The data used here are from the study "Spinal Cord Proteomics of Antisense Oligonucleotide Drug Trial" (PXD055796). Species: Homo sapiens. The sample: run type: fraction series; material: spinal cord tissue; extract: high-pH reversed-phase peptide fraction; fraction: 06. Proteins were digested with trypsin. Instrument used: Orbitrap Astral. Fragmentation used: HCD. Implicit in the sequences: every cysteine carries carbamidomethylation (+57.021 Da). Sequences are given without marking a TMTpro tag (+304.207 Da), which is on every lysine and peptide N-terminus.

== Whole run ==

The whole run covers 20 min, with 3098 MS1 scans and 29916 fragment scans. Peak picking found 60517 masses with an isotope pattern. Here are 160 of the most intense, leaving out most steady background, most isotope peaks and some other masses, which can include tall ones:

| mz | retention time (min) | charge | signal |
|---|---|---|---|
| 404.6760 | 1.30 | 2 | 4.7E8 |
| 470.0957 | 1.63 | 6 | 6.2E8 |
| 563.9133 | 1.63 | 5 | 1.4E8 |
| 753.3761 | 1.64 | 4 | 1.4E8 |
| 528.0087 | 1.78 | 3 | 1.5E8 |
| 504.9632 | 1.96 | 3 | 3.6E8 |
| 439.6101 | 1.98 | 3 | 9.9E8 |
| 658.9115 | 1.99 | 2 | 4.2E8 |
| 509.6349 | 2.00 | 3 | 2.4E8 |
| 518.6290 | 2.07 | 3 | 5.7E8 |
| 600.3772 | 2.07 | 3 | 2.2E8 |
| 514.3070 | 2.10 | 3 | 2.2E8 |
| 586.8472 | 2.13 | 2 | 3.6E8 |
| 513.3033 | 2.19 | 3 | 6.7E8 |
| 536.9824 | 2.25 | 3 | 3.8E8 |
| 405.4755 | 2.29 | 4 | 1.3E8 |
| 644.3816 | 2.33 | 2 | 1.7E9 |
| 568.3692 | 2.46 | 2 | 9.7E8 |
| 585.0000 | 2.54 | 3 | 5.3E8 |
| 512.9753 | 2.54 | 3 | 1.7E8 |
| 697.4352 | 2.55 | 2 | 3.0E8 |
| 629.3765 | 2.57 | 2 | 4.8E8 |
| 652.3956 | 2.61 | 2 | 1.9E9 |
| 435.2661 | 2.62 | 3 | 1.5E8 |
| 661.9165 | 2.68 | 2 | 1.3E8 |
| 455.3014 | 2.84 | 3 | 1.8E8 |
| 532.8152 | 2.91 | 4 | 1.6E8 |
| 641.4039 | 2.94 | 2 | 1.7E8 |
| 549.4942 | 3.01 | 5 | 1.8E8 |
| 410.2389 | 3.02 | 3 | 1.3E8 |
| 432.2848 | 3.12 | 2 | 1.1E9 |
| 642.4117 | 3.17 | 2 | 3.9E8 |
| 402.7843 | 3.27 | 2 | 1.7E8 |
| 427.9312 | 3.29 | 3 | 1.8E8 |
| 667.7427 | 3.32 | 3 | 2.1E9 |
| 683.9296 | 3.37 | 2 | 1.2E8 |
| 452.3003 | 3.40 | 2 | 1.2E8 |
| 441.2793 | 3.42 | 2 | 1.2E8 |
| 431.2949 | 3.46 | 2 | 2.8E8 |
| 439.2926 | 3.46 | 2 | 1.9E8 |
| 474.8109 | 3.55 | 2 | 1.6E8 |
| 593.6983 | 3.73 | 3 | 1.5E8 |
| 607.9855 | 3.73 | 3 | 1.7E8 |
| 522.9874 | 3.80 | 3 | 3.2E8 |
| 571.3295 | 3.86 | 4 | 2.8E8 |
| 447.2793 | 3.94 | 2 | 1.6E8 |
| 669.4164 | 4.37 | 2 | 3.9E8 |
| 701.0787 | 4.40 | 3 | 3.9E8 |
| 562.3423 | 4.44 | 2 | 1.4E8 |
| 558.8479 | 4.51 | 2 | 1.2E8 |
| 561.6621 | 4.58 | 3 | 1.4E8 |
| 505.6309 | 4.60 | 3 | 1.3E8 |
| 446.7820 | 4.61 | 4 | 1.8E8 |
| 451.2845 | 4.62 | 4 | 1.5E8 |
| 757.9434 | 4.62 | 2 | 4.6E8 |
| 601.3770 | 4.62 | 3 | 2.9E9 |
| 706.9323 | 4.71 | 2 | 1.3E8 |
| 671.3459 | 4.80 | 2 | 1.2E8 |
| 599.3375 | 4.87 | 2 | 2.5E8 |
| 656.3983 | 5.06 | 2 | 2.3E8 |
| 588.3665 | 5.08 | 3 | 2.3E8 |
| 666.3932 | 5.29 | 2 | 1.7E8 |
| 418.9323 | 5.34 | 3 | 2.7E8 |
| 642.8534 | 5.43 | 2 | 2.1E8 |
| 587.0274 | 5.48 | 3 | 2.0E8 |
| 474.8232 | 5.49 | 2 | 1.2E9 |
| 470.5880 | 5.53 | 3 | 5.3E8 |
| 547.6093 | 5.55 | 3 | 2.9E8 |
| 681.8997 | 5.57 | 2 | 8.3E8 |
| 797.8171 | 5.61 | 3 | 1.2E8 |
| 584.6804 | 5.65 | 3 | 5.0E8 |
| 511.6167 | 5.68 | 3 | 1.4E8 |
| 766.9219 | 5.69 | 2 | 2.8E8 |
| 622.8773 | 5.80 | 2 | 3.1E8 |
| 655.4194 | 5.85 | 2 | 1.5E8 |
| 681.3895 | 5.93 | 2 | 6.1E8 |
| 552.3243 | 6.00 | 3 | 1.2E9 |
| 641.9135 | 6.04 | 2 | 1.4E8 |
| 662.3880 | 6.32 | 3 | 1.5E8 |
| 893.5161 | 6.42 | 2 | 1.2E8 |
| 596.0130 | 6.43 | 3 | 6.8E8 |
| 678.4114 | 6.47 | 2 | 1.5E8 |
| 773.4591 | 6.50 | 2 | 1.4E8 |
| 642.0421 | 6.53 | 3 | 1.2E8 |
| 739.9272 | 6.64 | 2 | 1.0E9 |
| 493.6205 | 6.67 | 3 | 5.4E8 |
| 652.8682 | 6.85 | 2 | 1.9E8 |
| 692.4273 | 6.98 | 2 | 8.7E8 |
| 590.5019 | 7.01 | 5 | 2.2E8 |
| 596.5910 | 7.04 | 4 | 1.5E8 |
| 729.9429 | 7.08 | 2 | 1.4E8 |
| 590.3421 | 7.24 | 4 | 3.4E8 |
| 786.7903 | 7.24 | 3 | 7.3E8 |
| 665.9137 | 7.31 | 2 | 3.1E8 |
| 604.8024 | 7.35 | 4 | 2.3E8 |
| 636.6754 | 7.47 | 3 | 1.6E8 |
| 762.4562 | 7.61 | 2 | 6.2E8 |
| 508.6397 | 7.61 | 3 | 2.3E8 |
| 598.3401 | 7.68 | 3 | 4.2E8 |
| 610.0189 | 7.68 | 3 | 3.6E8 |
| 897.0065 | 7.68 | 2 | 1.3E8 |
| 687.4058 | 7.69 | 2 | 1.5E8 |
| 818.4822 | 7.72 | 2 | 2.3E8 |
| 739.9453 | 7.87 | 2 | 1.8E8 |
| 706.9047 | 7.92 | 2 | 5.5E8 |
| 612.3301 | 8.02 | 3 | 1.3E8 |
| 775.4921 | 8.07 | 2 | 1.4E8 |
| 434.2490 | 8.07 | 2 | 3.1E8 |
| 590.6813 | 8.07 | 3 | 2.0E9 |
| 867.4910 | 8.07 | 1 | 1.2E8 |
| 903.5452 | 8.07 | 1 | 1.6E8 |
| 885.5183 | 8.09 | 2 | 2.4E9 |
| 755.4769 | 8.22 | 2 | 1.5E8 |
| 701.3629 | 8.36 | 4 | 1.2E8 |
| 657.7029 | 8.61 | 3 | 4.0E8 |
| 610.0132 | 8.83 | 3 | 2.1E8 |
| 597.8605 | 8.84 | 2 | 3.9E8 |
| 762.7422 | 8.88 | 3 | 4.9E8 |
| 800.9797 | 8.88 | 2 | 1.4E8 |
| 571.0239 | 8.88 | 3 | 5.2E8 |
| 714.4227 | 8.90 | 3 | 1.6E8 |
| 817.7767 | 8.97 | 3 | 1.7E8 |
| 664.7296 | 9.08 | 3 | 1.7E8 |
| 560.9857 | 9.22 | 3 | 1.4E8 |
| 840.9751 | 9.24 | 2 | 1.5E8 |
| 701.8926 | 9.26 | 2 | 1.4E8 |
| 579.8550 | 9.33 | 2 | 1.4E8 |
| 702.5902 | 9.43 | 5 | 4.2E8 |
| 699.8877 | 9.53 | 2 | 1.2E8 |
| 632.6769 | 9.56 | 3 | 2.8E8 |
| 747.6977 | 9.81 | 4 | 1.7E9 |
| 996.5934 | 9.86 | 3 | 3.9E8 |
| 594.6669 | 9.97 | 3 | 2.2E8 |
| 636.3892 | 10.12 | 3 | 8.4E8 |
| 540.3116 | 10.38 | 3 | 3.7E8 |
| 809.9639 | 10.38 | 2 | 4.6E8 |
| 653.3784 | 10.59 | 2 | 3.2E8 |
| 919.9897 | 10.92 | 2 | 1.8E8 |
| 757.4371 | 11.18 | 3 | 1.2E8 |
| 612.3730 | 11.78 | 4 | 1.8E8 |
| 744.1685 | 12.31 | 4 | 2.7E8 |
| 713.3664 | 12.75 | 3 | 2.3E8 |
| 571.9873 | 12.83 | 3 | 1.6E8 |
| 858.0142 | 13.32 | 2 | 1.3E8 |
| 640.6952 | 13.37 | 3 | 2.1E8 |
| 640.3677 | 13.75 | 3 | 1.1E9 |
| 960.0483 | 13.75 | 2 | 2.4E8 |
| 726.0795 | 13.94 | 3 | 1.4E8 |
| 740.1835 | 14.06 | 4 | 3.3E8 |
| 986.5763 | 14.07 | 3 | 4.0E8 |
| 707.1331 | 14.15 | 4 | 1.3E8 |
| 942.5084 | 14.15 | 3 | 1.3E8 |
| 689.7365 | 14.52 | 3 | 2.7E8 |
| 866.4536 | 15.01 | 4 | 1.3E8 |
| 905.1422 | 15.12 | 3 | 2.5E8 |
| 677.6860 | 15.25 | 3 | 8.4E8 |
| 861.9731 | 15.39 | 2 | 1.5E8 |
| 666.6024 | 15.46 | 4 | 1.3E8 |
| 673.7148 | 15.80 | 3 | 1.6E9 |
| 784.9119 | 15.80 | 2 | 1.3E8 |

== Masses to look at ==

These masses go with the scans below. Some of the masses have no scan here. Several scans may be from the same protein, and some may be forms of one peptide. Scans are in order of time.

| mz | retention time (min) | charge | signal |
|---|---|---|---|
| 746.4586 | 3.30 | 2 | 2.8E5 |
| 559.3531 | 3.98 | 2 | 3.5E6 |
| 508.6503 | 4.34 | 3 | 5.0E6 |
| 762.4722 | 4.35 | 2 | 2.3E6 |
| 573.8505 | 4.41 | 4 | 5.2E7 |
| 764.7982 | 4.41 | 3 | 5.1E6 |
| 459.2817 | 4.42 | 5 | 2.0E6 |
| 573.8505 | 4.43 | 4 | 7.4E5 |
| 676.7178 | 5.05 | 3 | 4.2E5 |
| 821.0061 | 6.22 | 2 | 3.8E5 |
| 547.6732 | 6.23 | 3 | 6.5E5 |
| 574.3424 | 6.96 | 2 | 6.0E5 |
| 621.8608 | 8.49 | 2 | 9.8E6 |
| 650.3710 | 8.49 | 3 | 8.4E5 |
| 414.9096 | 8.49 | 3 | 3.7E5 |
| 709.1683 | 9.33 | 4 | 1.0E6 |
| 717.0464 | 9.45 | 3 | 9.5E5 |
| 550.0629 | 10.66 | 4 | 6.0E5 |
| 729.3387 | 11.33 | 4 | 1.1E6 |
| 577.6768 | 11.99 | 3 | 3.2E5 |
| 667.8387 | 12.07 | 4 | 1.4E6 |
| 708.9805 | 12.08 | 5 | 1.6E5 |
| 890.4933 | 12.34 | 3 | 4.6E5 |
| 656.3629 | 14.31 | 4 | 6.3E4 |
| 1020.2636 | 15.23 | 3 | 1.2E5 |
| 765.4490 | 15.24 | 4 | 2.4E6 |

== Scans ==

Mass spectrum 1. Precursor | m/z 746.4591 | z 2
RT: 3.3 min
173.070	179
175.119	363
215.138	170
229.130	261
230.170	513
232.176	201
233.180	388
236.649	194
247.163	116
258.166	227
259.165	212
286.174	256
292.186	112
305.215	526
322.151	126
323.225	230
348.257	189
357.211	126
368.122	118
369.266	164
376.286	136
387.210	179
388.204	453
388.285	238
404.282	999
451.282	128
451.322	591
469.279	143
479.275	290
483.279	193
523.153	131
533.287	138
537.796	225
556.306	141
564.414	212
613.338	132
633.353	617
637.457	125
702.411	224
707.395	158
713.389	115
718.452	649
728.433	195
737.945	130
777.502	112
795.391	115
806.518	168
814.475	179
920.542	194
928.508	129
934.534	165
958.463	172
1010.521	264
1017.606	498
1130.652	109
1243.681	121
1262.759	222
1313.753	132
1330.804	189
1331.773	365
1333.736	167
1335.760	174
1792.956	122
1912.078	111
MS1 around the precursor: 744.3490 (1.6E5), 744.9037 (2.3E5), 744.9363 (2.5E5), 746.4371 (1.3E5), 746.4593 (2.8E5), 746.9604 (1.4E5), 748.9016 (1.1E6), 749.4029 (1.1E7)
Likeliest peptide: VAPNQNLK, probability 0.99
From: Collagen alpha-2(VI) chain (COL6A2, P12110)
Interpreted peaks:
ion	m/z
intact tag	305.22
a1	376.29
b1	404.28
y1	451.32
y2	564.41
prec-NH3 2+	737.95
y4	806.52
b5	814.48
y5	920.54
b6	928.51
y6	1017.61

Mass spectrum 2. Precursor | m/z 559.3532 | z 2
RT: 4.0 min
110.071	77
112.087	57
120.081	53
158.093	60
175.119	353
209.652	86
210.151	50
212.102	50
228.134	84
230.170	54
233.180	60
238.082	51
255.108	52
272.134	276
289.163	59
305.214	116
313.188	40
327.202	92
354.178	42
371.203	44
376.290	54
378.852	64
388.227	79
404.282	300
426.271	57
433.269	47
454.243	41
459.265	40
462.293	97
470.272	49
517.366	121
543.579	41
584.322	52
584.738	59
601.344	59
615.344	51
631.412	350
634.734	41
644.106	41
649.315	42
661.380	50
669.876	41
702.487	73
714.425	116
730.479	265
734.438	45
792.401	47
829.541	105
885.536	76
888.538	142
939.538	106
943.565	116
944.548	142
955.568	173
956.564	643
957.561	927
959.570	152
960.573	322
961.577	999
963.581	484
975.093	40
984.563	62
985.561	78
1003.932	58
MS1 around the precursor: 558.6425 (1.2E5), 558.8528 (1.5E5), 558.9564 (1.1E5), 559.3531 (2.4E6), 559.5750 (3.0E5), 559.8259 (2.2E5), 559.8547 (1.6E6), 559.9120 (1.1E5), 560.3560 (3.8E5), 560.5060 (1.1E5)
Likeliest peptide: VINVVNR, probability 0.99
From: Collagen alpha-2(VI) chain (COL6A2, P12110)
Interpreted peaks:
ion	m/z
Imm-R-NH3	112.09
y1-NH3	158.09
y1	175.12
y2-NH3	272.13
y2	289.16
intact tag	305.21
int(NVV)	313.19
int(INV)	327.20
y3-NH3	371.20
a1	376.29
y3	388.23
b1	404.28
int(INVV)	426.27
y4-NH3	470.27
b2	517.37
y5-NH3	584.32
y5	601.34
b3	631.41
a4	702.49
y6	714.43
b4	730.48
b5	829.54

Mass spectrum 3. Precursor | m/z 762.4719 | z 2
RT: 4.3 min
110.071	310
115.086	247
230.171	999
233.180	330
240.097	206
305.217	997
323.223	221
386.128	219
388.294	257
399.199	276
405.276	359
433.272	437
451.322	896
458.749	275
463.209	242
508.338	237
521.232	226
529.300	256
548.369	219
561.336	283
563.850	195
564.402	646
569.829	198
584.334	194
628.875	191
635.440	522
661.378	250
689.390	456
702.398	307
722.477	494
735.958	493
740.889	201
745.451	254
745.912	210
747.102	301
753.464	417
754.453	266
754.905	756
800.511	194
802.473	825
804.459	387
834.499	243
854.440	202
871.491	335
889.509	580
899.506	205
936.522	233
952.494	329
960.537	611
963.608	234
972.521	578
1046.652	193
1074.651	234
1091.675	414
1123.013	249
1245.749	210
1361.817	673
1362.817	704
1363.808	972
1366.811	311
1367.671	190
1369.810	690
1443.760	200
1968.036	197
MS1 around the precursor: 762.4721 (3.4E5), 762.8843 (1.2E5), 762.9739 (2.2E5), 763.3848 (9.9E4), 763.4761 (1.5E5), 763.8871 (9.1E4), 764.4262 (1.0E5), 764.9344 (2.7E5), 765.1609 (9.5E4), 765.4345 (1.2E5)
Likeliest peptide: QQQLSALK, probability 0.99
From: Myosin-10 (MYH10, P35580)
Interpreted peaks:
ion	m/z
a1	405.28
b1	433.27
y1	451.32
b2	561.34
y2	564.40
y3	635.44
b3	689.39
y4	722.48
prec-H2O 2+	753.46
b4	802.47
b5-H2O	871.49
b5	889.51
b6	960.54
y6	963.61
y7-NH3	1074.65
y7	1091.68

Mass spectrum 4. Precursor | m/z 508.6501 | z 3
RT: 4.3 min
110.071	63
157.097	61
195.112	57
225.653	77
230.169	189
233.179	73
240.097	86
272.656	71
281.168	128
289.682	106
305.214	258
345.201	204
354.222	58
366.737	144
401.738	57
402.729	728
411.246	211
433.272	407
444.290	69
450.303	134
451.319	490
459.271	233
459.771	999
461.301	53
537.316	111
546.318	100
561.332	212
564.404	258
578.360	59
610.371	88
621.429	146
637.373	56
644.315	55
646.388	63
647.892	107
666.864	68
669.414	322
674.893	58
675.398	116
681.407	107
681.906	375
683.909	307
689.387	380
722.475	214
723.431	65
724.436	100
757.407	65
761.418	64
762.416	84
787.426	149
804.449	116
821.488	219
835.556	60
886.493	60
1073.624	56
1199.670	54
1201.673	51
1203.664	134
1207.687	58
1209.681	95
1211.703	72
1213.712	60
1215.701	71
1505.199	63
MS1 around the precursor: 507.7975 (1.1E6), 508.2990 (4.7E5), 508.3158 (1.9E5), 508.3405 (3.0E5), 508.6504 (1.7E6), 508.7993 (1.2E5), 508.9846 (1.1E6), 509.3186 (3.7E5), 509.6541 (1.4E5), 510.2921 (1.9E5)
The same neutral mass as scan 3, in a different charge state and at about the same time. Recurring here: that scan's b1, b2, b3, y1, y2 and y4.
Likeliest peptide: QQQLSALK, probability 0.99
From: Myosin-10 (MYH10, P35580)
Interpreted peaks:
ion	m/z
intact tag	305.21
b1	433.27
y1	451.32
b2	561.33
y2	564.40
b3	689.39
y4	722.48
y5	835.56
b7	1073.62

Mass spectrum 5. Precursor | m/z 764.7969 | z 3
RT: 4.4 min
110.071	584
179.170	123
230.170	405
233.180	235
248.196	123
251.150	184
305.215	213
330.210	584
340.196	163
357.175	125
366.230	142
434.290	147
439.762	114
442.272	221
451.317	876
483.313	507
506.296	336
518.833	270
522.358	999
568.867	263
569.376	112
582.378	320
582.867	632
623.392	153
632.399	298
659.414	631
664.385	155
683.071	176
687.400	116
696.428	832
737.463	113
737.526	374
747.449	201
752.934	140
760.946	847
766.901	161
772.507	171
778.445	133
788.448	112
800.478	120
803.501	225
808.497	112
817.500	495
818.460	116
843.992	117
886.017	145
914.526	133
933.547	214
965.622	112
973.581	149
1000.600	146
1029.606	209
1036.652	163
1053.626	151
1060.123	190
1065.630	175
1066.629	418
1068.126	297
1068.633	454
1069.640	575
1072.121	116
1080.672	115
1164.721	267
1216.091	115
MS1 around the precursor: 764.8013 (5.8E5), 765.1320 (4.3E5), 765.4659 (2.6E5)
Likeliest peptide: KLDAQVQELHAK, probability 0.99
From: Myosin-10 (MYH10, P35580)
Interpreted peaks:
ion	m/z
Imm-H	110.07
int(LH)	251.15
intact tag	305.22
y3 2+	330.21
int(VQE)	357.18
y1-NH3	434.29
y5-H2O 2+	442.27
y1	451.32
b3 2+	483.31
y6-H2O 2+	506.30
b4 2+	518.83
y2	522.36
b5 2+	582.87
b6-H2O 2+	623.39
b6 2+	632.40
y3	659.41
y9 2+	664.39
b7 2+	696.43
b1	737.53
b8 2+	760.95
y4	772.51
y11 2+	778.45
b9-H2O 2+	808.50
b9 2+	817.50
b10 2+	886.02
b3	965.62
y6	1029.61
b4	1036.65
b5	1164.72

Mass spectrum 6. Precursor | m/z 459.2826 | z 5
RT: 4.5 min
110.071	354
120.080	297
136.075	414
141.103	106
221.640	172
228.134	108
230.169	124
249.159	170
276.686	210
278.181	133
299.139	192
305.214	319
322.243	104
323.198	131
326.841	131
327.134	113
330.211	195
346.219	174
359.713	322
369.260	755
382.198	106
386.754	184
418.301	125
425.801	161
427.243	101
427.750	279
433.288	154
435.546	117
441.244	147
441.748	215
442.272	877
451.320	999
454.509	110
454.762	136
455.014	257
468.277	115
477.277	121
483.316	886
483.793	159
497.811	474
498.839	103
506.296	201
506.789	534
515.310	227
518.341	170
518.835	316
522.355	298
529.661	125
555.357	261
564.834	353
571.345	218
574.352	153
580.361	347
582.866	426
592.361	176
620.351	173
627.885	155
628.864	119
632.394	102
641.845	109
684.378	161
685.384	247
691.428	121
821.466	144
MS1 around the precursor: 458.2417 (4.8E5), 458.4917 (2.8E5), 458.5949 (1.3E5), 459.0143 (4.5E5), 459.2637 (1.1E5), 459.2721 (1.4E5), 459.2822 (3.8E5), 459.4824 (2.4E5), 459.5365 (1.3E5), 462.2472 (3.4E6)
Same neutral mass as scan 5, at another charge and at about the same time. The peaks in common include that scan's b3 2+, b4 2+, b5 2+, b6 2+, y1, y2 and y3 2+.
Likeliest peptide: KLDAQVQELHAK, probability 0.99
From: Myosin-10 (MYH10, P35580)
Interpreted peaks:
ion	m/z
Imm-H	110.07
int(QV)	228.13
intact tag	305.21
y3 2+	330.21
b1 2+	369.26
y4 2+	386.75
b2 2+	425.80
y5-H2O 2+	442.27
y1	451.32
b3 2+	483.32
y6-H2O 2+	506.30
y6-NH3 2+	506.79
y6 2+	515.31
b4 2+	518.84
y2	522.36
y7 2+	564.83
b5-NH3 2+	574.35
b5 2+	582.87
y8-NH3 2+	620.35
y8 2+	628.86
b6 2+	632.39

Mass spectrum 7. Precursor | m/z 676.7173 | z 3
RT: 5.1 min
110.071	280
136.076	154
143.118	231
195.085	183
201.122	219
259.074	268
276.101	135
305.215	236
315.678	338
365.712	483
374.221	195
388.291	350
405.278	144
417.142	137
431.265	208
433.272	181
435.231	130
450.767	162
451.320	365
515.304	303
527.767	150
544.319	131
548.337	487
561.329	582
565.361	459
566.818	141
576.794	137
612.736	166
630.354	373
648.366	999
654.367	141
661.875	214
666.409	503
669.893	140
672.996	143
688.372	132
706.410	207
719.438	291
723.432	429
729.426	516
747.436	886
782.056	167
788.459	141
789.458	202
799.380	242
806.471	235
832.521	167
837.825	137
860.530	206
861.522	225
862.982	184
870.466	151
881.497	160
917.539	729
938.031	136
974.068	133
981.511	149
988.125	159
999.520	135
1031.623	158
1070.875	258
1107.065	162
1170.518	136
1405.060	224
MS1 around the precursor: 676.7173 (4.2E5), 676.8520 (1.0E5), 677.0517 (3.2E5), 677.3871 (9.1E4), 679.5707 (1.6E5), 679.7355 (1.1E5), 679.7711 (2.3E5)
Likeliest peptide: AGQSVIGLQM[Oxidation]GTNK, probability 0.99
From: Calponin-3 (CNN3, Q15417)
Interpreted peaks:
ion	m/z
int(QM[Oxidation])	276.10
intact tag	305.22
a2	405.28
b2	433.27
y1	451.32
y2-NH3	548.34
b3	561.33
y2	565.36
b4-H2O	630.35
b4	648.37
y3	666.41
y4-NH3	706.41
a5	719.44
y4	723.43
b5-H2O	729.43
b5	747.44
y5-CH4SO	806.47
a6	832.52
b6	860.53
y5	870.47
b7	917.54
y6-NH3	981.51

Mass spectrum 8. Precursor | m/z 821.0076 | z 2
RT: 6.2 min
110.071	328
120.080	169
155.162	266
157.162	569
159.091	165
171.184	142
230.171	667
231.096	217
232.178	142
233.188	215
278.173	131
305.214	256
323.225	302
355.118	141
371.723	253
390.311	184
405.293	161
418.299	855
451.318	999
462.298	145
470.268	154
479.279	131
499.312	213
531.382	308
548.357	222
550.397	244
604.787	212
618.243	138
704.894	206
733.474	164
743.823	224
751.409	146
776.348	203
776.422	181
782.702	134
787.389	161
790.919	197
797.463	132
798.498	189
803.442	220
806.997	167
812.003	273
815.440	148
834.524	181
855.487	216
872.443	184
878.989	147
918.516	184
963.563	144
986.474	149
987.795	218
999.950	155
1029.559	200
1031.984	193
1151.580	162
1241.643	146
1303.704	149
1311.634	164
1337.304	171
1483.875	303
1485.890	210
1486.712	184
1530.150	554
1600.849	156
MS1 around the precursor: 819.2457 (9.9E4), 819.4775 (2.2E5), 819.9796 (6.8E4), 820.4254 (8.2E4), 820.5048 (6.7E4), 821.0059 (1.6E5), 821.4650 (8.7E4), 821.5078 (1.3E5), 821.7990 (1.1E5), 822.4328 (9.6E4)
Likeliest peptide: LITTTEQVK, probability 0.99
From: Isoform 2 of Transforming acidic coiled-coil-containing protein 1 (TACC1, O75410-2)
Interpreted peaks:
ion	m/z
intact tag	305.21
b1	418.30
y1	451.32
b2	531.38
y2	550.40
b4	733.47
prec-H2O 2+	812.00
b5	834.52
b6	963.56

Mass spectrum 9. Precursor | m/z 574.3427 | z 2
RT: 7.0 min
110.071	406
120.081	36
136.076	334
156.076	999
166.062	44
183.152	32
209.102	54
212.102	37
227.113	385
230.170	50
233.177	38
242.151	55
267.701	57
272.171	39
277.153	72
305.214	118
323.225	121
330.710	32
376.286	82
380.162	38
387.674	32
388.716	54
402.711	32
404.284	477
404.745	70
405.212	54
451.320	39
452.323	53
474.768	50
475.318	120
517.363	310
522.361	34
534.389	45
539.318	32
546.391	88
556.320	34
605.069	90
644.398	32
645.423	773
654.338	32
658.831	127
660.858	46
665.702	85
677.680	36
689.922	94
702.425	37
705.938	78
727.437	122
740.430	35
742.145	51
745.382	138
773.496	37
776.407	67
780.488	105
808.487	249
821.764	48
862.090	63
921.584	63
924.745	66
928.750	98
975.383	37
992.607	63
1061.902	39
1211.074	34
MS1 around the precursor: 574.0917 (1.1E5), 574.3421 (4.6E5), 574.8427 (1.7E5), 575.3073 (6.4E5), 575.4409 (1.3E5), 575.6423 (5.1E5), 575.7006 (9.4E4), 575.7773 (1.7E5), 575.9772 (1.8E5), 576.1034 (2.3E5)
Likeliest peptide: VIQYLAH, probability 0.98
From: Myosin-10 (MYH10, P35580) (or a close relative)
Interpreted peaks:
ion	m/z
Imm-H	110.07
Imm-Y	136.08
y1	156.08
y2-H2O	209.10
y2	227.11
int(IQ)	242.15
int(YL)	277.15
intact tag	305.21
a1	376.29
b1	404.28
int(IQY)	405.21
b2	517.36
b3	645.42
a4	780.49
b4	808.49
b6	992.61

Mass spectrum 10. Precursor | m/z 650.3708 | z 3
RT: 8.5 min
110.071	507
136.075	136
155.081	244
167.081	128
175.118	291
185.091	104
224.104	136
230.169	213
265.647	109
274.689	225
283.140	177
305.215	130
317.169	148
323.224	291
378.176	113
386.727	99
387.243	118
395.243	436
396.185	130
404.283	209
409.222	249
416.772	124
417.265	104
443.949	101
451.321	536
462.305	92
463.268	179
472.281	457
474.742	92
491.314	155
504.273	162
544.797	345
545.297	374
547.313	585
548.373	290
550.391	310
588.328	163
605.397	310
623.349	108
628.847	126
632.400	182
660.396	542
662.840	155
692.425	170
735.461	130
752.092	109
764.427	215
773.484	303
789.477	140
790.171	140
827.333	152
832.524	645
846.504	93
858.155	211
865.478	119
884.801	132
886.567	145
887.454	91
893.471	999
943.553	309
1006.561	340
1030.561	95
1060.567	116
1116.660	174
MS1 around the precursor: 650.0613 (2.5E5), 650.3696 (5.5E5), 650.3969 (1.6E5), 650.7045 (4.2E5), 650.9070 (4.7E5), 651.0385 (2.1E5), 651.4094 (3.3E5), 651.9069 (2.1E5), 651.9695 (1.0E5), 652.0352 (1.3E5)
Likeliest peptide: VSCLEIPGPSGPK, probability 0.99
From: Collagen alpha-2(VI) chain (COL6A2, P12110)
Interpreted peaks:
ion	m/z
y2 2+	274.69
intact tag	305.22
y5-NH3 2+	386.73
y5 2+	395.24
int(PGPSG)	396.19
b1	404.28
y1	451.32
y7 2+	472.28
b2	491.31
y2	548.37
y3	605.40
a3	623.35
y4	692.43
b4	764.43
y5	789.48
y6	846.50
a5	865.48
b5	893.47
y7	943.55
b6	1006.56

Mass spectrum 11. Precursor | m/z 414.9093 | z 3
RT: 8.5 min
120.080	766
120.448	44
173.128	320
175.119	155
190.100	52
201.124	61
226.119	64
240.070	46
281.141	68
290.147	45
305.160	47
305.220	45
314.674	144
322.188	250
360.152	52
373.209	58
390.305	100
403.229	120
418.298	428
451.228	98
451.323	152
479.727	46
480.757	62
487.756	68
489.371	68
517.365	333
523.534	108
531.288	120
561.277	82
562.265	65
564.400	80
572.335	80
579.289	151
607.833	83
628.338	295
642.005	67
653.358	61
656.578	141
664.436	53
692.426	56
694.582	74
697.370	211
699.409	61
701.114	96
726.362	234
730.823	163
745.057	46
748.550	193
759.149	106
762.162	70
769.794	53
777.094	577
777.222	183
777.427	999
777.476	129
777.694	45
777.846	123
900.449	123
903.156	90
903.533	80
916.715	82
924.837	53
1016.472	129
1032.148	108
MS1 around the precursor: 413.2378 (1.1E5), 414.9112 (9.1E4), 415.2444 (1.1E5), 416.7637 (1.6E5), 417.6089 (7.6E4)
Likeliest peptide: IVFQEFR, probability 0.99
From: Myosin-10 (MYH10, P35580) (or a close relative)
Interpreted peaks:
ion	m/z
Imm-F	120.08
y1	175.12
y3 2+	226.12
y4-H2O 2+	281.14
y4 2+	290.15
y2-NH3	305.16
y2	322.19
a1	390.31
b1	418.30
y3	451.23
a2	489.37
b2	517.37
y4-H2O	561.28
y4-NH3	562.27
y4	579.29
b3	664.44
y5	726.36
b5-H2O	903.53

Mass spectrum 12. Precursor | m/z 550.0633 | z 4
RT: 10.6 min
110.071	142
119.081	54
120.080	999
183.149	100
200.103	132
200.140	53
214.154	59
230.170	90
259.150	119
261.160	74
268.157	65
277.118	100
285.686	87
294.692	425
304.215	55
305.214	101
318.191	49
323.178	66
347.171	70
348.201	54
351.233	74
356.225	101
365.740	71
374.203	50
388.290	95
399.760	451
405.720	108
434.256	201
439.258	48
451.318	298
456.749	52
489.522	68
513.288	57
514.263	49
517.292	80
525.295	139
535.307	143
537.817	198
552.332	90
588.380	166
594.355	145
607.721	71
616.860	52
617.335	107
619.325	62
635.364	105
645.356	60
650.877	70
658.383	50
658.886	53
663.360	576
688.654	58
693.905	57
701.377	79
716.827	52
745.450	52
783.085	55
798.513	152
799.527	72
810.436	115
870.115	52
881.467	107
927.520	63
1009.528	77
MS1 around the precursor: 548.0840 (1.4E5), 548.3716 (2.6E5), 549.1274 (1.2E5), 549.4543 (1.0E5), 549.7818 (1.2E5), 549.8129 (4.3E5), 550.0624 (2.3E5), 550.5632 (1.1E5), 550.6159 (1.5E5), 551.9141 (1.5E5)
Likeliest peptide: ETQFAQIFEPLHK at M+1, probability 0.99
From: Sister chromatid cohesion protein PDS5 homolog B (PDS5B, Q9NTI5)
Interpreted peaks:
ion	m/z
Imm-H	110.07
Imm-F	120.08
int(AQ)	200.10
int(IF)	261.16
int(FE)	277.12
y2 2+	294.69
intact tag	305.21
int(QFA)	347.17
int(PLH)	348.20
y3 2+	351.23
y4 2+	399.76
b1	434.26
y8 3+	439.26
y1	451.32
b2-H2O	517.29
b2	535.31
y6 2+	537.82
y2	588.38
y7 2+	594.36
a3	635.36
b3-H2O	645.36
y8 2+	658.38
y8 2+ M+1	658.89
b3	663.36
y9 2+	693.91
y4	798.51
b4	810.44
b5	881.47
b6	1009.53

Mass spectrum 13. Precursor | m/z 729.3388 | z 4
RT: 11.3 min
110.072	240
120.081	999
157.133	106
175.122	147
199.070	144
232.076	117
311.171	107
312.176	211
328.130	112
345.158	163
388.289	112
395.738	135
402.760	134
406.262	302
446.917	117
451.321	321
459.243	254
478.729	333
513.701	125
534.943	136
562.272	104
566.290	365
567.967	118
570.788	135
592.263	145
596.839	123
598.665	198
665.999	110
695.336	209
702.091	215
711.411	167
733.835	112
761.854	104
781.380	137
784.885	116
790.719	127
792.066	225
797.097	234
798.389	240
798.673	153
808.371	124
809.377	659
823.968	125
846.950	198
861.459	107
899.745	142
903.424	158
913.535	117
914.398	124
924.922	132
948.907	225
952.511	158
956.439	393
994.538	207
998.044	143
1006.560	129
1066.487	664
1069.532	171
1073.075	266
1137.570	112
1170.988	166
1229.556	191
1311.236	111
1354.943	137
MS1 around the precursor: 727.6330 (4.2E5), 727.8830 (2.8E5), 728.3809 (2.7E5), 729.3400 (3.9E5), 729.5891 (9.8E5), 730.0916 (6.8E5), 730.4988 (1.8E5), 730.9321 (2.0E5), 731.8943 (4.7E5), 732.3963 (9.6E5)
Likeliest peptide: TCENFLALCASNYYNGCIFHR, probability 0.99
From: Peptidyl-prolyl cis-trans isomerase-like 3 (PPIL3, Q9H2H8)
Interpreted peaks:
ion	m/z
Imm-H	110.07
Imm-F	120.08
y1	175.12
int(CA)	232.08
y2	312.18
int(ALC)	345.16
b1	406.26
y3	459.24
b2	566.29
y14 3+	592.26
b3	695.34
a4	781.38
b4	809.38
y7	903.42
y15-H2O 2+	914.40
b5	956.44
y8	1066.49
b6	1069.53
y9	1229.56

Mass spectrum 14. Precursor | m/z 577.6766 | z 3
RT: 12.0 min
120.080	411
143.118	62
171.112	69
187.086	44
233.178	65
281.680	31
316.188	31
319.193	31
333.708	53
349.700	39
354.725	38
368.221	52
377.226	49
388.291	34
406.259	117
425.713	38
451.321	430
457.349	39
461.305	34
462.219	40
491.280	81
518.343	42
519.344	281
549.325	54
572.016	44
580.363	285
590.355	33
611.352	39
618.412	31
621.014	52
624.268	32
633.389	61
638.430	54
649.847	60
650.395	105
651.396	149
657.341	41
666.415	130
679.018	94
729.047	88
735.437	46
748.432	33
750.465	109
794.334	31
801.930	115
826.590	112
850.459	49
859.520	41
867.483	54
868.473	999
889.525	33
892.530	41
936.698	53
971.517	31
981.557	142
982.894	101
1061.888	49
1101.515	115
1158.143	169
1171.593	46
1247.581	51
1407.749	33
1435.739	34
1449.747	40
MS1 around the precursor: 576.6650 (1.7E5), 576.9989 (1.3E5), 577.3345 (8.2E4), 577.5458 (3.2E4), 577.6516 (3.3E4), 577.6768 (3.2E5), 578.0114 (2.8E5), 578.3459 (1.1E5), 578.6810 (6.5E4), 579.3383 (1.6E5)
Likeliest peptide: TLFSDLVAEK, probability 0.99
From: Collagen alpha-2(VI) chain (COL6A2, P12110)
Interpreted peaks:
ion	m/z
Imm-F	120.08
int(VA-CO)	143.12
int(VA)	171.11
y2-H2O 2+	281.68
b1	406.26
y1	451.32
b2	519.34
y2	580.36
y3-H2O	633.39
a3	638.43
y3	651.40
b3	666.42
b4-H2O	735.44
y4	750.47
b5-H2O	850.46
b5	868.47
b6	981.56

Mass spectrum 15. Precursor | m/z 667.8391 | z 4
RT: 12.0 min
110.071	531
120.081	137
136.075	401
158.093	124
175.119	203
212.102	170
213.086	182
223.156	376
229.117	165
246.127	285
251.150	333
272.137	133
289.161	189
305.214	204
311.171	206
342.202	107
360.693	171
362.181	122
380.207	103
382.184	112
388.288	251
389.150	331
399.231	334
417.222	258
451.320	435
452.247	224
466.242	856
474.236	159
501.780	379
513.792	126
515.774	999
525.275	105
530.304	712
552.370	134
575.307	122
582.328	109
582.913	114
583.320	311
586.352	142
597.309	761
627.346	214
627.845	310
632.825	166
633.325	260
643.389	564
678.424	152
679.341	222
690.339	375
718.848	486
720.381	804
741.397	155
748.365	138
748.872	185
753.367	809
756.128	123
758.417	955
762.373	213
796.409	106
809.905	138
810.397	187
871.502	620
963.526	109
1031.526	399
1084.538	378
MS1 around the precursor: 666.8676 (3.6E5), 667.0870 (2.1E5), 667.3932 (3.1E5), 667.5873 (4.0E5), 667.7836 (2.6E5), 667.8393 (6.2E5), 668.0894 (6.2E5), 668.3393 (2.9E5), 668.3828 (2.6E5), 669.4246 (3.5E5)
Likeliest peptide: MFHPNVYADGSICLDILQNR at M+1, probability 0.99
From: Ubiquitin-conjugating enzyme E2 A (UBE2A, P49459) (or a close relative)
Interpreted peaks:
ion	m/z
Imm-H	110.07
Imm-F	120.08
Imm-Y	136.08
y1-NH3	158.09
y1	175.12
int(PN)	212.10
int(LD)	229.12
y2-NH3	272.14
y2	289.16
intact tag	305.21
int(PNV)	311.17
int(LDI)	342.20
b3 2+	360.69
int(FHP)	382.18
int(CLD)	389.15
y3	417.22
b5 2+	466.24
int(PNVY)	474.24
b6 2+	515.77
y4	530.30
b2	583.32
b7 2+	597.31
b8 2+	632.83
b8 2+ M+1	633.33
y5	643.39
b9 2+	690.34
b10 2+	718.85
b3	720.38
y6-NH3	741.40
b11-H2O 2+	753.37
y6	758.42
b11 2+	762.37
b12-H2O 2+	809.91
b12-NH3 2+	810.40
y7	871.50
y8	1031.53

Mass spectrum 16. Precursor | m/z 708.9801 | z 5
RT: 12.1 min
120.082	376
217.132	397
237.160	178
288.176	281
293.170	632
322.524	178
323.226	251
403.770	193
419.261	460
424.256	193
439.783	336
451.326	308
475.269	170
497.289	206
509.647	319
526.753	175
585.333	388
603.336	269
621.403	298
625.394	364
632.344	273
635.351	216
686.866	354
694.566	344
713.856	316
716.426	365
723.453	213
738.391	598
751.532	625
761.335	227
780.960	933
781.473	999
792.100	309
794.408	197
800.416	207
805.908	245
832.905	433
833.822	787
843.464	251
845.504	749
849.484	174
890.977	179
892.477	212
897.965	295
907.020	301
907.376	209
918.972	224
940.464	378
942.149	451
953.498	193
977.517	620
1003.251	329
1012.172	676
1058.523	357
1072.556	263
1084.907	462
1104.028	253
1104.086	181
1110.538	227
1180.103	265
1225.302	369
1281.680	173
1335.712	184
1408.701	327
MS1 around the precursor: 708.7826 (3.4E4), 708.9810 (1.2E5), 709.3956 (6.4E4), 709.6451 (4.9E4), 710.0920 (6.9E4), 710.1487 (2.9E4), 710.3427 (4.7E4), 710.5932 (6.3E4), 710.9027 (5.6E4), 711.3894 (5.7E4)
Likeliest peptide: NPSLPSKLDPFESSDPFSSSSVSSK at M+2, probability 0.90
From: Epidermal growth factor receptor substrate 15-like 1 (EPS15L1, Q9UBC2)
Interpreted peaks:
ion	m/z
Imm-F	120.08
b1	419.26
y1	451.33
b3-H2O	585.33
b3	603.34
y3	625.39
b4	716.43
b8 2+	723.45
b9 2+	780.96
y13-H2O 2+	794.41
y18 2+	1104.03

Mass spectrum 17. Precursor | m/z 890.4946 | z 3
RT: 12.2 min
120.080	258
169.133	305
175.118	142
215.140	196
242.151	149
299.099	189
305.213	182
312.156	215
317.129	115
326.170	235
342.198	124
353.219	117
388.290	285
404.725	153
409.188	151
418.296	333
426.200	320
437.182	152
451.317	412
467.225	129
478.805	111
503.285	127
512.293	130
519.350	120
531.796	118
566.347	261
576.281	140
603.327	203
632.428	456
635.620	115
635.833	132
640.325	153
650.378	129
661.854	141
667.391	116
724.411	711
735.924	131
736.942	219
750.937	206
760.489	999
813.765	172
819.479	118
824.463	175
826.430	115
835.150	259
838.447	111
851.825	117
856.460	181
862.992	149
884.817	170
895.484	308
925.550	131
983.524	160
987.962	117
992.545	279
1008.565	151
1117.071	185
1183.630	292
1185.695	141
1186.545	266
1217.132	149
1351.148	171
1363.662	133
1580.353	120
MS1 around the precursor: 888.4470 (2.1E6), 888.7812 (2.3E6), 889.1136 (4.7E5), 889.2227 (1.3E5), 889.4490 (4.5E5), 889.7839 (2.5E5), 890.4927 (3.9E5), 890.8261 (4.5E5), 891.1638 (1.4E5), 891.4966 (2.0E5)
Likeliest peptide: LTLQPVDNSTISLQMGTN[Deamidated]K, probability 0.99
From: Calponin-3 (CNN3, Q15417)
Interpreted peaks:
ion	m/z
intact tag	305.21
int(PVD)	312.16
int(QMG)	317.13
b1	418.30
int(PVDN)	426.20
y1	451.32
b2	519.35
y2	566.35
b3	632.43
y3-NH3	650.38
y3	667.39
y4	724.41
b4	760.49
y5-NH3	838.45
prec-NH3 3+	884.82
y6	983.52
y8	1183.63
b8	1185.70

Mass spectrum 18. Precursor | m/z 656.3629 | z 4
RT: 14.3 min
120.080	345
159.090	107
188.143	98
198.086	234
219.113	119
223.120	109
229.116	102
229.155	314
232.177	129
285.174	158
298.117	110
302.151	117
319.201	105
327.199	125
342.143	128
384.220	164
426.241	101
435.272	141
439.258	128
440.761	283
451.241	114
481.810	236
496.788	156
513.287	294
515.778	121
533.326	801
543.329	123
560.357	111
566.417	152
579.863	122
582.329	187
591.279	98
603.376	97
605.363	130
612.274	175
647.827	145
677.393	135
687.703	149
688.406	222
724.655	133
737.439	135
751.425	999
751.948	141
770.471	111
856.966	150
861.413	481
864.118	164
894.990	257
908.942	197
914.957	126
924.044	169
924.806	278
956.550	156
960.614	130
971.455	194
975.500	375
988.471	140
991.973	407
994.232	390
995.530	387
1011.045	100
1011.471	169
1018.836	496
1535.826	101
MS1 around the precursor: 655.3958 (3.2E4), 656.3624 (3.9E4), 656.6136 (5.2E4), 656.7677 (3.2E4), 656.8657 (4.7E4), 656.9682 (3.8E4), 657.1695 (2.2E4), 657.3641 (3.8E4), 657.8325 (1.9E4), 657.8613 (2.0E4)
Likeliest peptide: no reliable match

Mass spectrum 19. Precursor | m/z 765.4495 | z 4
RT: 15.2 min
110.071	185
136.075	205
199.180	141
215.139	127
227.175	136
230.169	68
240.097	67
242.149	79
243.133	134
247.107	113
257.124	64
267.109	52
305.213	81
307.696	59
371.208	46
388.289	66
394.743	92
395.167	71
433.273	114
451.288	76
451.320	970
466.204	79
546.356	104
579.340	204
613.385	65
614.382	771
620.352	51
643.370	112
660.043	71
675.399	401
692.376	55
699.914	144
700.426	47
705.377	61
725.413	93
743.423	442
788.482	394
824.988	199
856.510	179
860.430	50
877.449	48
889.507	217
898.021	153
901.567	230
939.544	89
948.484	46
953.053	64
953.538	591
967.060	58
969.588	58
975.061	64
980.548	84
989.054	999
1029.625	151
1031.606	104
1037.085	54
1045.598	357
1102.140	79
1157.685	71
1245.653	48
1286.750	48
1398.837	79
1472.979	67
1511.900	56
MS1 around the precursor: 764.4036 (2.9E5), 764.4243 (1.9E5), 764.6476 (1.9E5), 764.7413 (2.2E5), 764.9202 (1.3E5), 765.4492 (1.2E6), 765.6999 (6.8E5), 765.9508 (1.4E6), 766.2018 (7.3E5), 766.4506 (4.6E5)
Likeliest peptide: QLEILQQQLLHEQALLLEYK, probability 0.99
From: TRAF2 and NCK-interacting protein kinase (TNIK, Q9UKE5)
Interpreted peaks:
ion	m/z
Imm-H	110.07
Imm-Y	136.08
int(IL-CO)	199.18
int(LE-CO)	215.14
int(IL)	227.18
int(LQ)	242.15
int(LE)	243.13
int(QQ)	257.12
int(HE)	267.11
intact tag	305.21
y2 2+	307.70
int(HEQ)	395.17
b1	433.27
y1	451.32
int(HEQA)	466.20
b2	546.36
y2	614.38
b3	675.40
y3-H2O	725.41
y3	743.42
b4	788.48
b11 2+	824.99
y4	856.51
b12 2+	889.51
b5	901.57
b13 2+	953.54
y5	969.59
b14-NH3 2+	980.55
b14 2+	989.05
b6	1029.63
b15-NH3 2+	1037.09
b15 2+	1045.60
b16 2+	1102.14
b7	1157.69
b9	1398.84
b10	1511.90

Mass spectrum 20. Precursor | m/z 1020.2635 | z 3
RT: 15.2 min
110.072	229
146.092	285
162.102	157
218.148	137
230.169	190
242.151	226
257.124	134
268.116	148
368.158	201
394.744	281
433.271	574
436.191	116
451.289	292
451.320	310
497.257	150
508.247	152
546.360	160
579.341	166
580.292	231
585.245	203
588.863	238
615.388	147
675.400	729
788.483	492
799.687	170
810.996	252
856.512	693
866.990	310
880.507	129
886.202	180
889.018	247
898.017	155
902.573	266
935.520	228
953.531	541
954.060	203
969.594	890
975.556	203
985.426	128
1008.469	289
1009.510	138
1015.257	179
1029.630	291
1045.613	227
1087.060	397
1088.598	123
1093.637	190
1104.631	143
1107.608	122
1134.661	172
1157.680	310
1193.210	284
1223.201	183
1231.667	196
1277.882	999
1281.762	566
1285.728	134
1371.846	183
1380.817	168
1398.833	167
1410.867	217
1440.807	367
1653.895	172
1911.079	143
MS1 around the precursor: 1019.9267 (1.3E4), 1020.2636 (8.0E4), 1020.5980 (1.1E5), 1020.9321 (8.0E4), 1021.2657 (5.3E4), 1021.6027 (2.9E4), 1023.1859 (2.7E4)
Same neutral mass as scan 19, in a different charge state and at about the same time. Recurring here: that scan's b6, b7, b9, b13 2+, b15 2+, y1, y4 and y5.
Likeliest peptide: QLEILQQQLLHEQALLLEYK, probability 0.99
From: TRAF2 and NCK-interacting protein kinase (TNIK, Q9UKE5)
Interpreted peaks:
ion	m/z
Imm-H	110.07
int(LQ)	242.15
int(QQ)	257.12
b1	433.27
y1	451.32
int(LHEQ)	508.25
b2	546.36
b3	675.40
b4	788.48
y4	856.51
b12-H2O 2+	880.51
b13 2+	953.53
y5	969.59
b6	1029.63
b15 2+	1045.61
b16-NH3 2+	1093.64
b7	1157.68
b18 2+	1223.20
y8	1281.76
b8	1285.73
b9-H2O	1380.82
b9	1398.83

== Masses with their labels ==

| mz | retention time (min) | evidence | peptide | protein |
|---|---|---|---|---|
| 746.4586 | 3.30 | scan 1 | VAPNQNLK | COL6A2 |
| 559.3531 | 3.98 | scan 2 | VINVVNR | COL6A2 |
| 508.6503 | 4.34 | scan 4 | QQQLSALK | MYH10 |
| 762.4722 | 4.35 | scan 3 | QQQLSALK | MYH10 |
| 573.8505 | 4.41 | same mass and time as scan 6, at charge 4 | KLDAQVQELHAK | MYH10 |
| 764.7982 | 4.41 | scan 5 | KLDAQVQELHAK | MYH10 |
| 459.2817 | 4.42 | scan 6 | KLDAQVQELHAK | MYH10 |
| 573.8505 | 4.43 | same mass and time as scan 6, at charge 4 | KLDAQVQELHAK | MYH10 |
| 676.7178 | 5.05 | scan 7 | AGQSVIGLQM[Oxidation]GTNK | CNN3 |
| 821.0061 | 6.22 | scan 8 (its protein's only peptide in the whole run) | LITTTEQVK | TACC1 (rests on one peptide) |
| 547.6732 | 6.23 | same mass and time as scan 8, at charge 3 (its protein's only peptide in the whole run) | LITTTEQVK | TACC1 (rests on one peptide) |
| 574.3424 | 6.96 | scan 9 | VIQYLAH | MYH10 (or a close relative) |
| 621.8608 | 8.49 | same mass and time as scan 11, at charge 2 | IVFQEFR | MYH10 (or a close relative) |
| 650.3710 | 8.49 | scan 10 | VSCLEIPGPSGPK | COL6A2 |
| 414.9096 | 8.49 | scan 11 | IVFQEFR | MYH10 (or a close relative) |
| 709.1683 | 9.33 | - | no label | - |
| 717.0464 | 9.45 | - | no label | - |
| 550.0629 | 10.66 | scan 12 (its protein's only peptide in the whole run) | ETQFAQIFEPLHK at M+1 | PDS5B (rests on one peptide) |
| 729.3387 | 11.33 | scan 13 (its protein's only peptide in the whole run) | TCENFLALCASNYYNGCIFHR | PPIL3 (rests on one peptide) |
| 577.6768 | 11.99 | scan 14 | TLFSDLVAEK | COL6A2 |
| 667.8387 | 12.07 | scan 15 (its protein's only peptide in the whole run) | MFHPNVYADGSICLDILQNR at M+1 | UBE2A (or a close relative) (rests on one peptide) |
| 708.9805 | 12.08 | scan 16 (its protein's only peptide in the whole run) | NPSLPSKLDPFESSDPFSSSSVSSK at M+2 | EPS15L1 (rests on one peptide) |
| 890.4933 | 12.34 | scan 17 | LTLQPVDNSTISLQMGTN[Deamidated]K | CNN3 |
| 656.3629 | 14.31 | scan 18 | no label | - |
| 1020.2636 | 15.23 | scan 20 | QLEILQQQLLHEQALLLEYK | TNIK |
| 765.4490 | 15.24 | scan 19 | QLEILQQQLLHEQALLLEYK | TNIK |

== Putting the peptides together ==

- Scans 1, 2, 10 and 14: 4 peptides of Collagen alpha-2(VI) chain (COL6A2, P12110). These scans cover residues 190-197, 249-261, 638-644 and 787-796 of its 1019 residues.
- Scans 3, 4, 5, 6, 9 and 11: 4 peptides of Myosin-10 (MYH10, P35580). These scans cover residues 191-197, 719-725, 810-817 and 1256-1267 of its 1976 residues. 2 of the peptides could also come from a close relative.
- Scans 7 and 17: 2 peptides of Calponin-3 (CNN3, Q15417). These scans cover residues 159-172 and 233-251 of its 329 residues.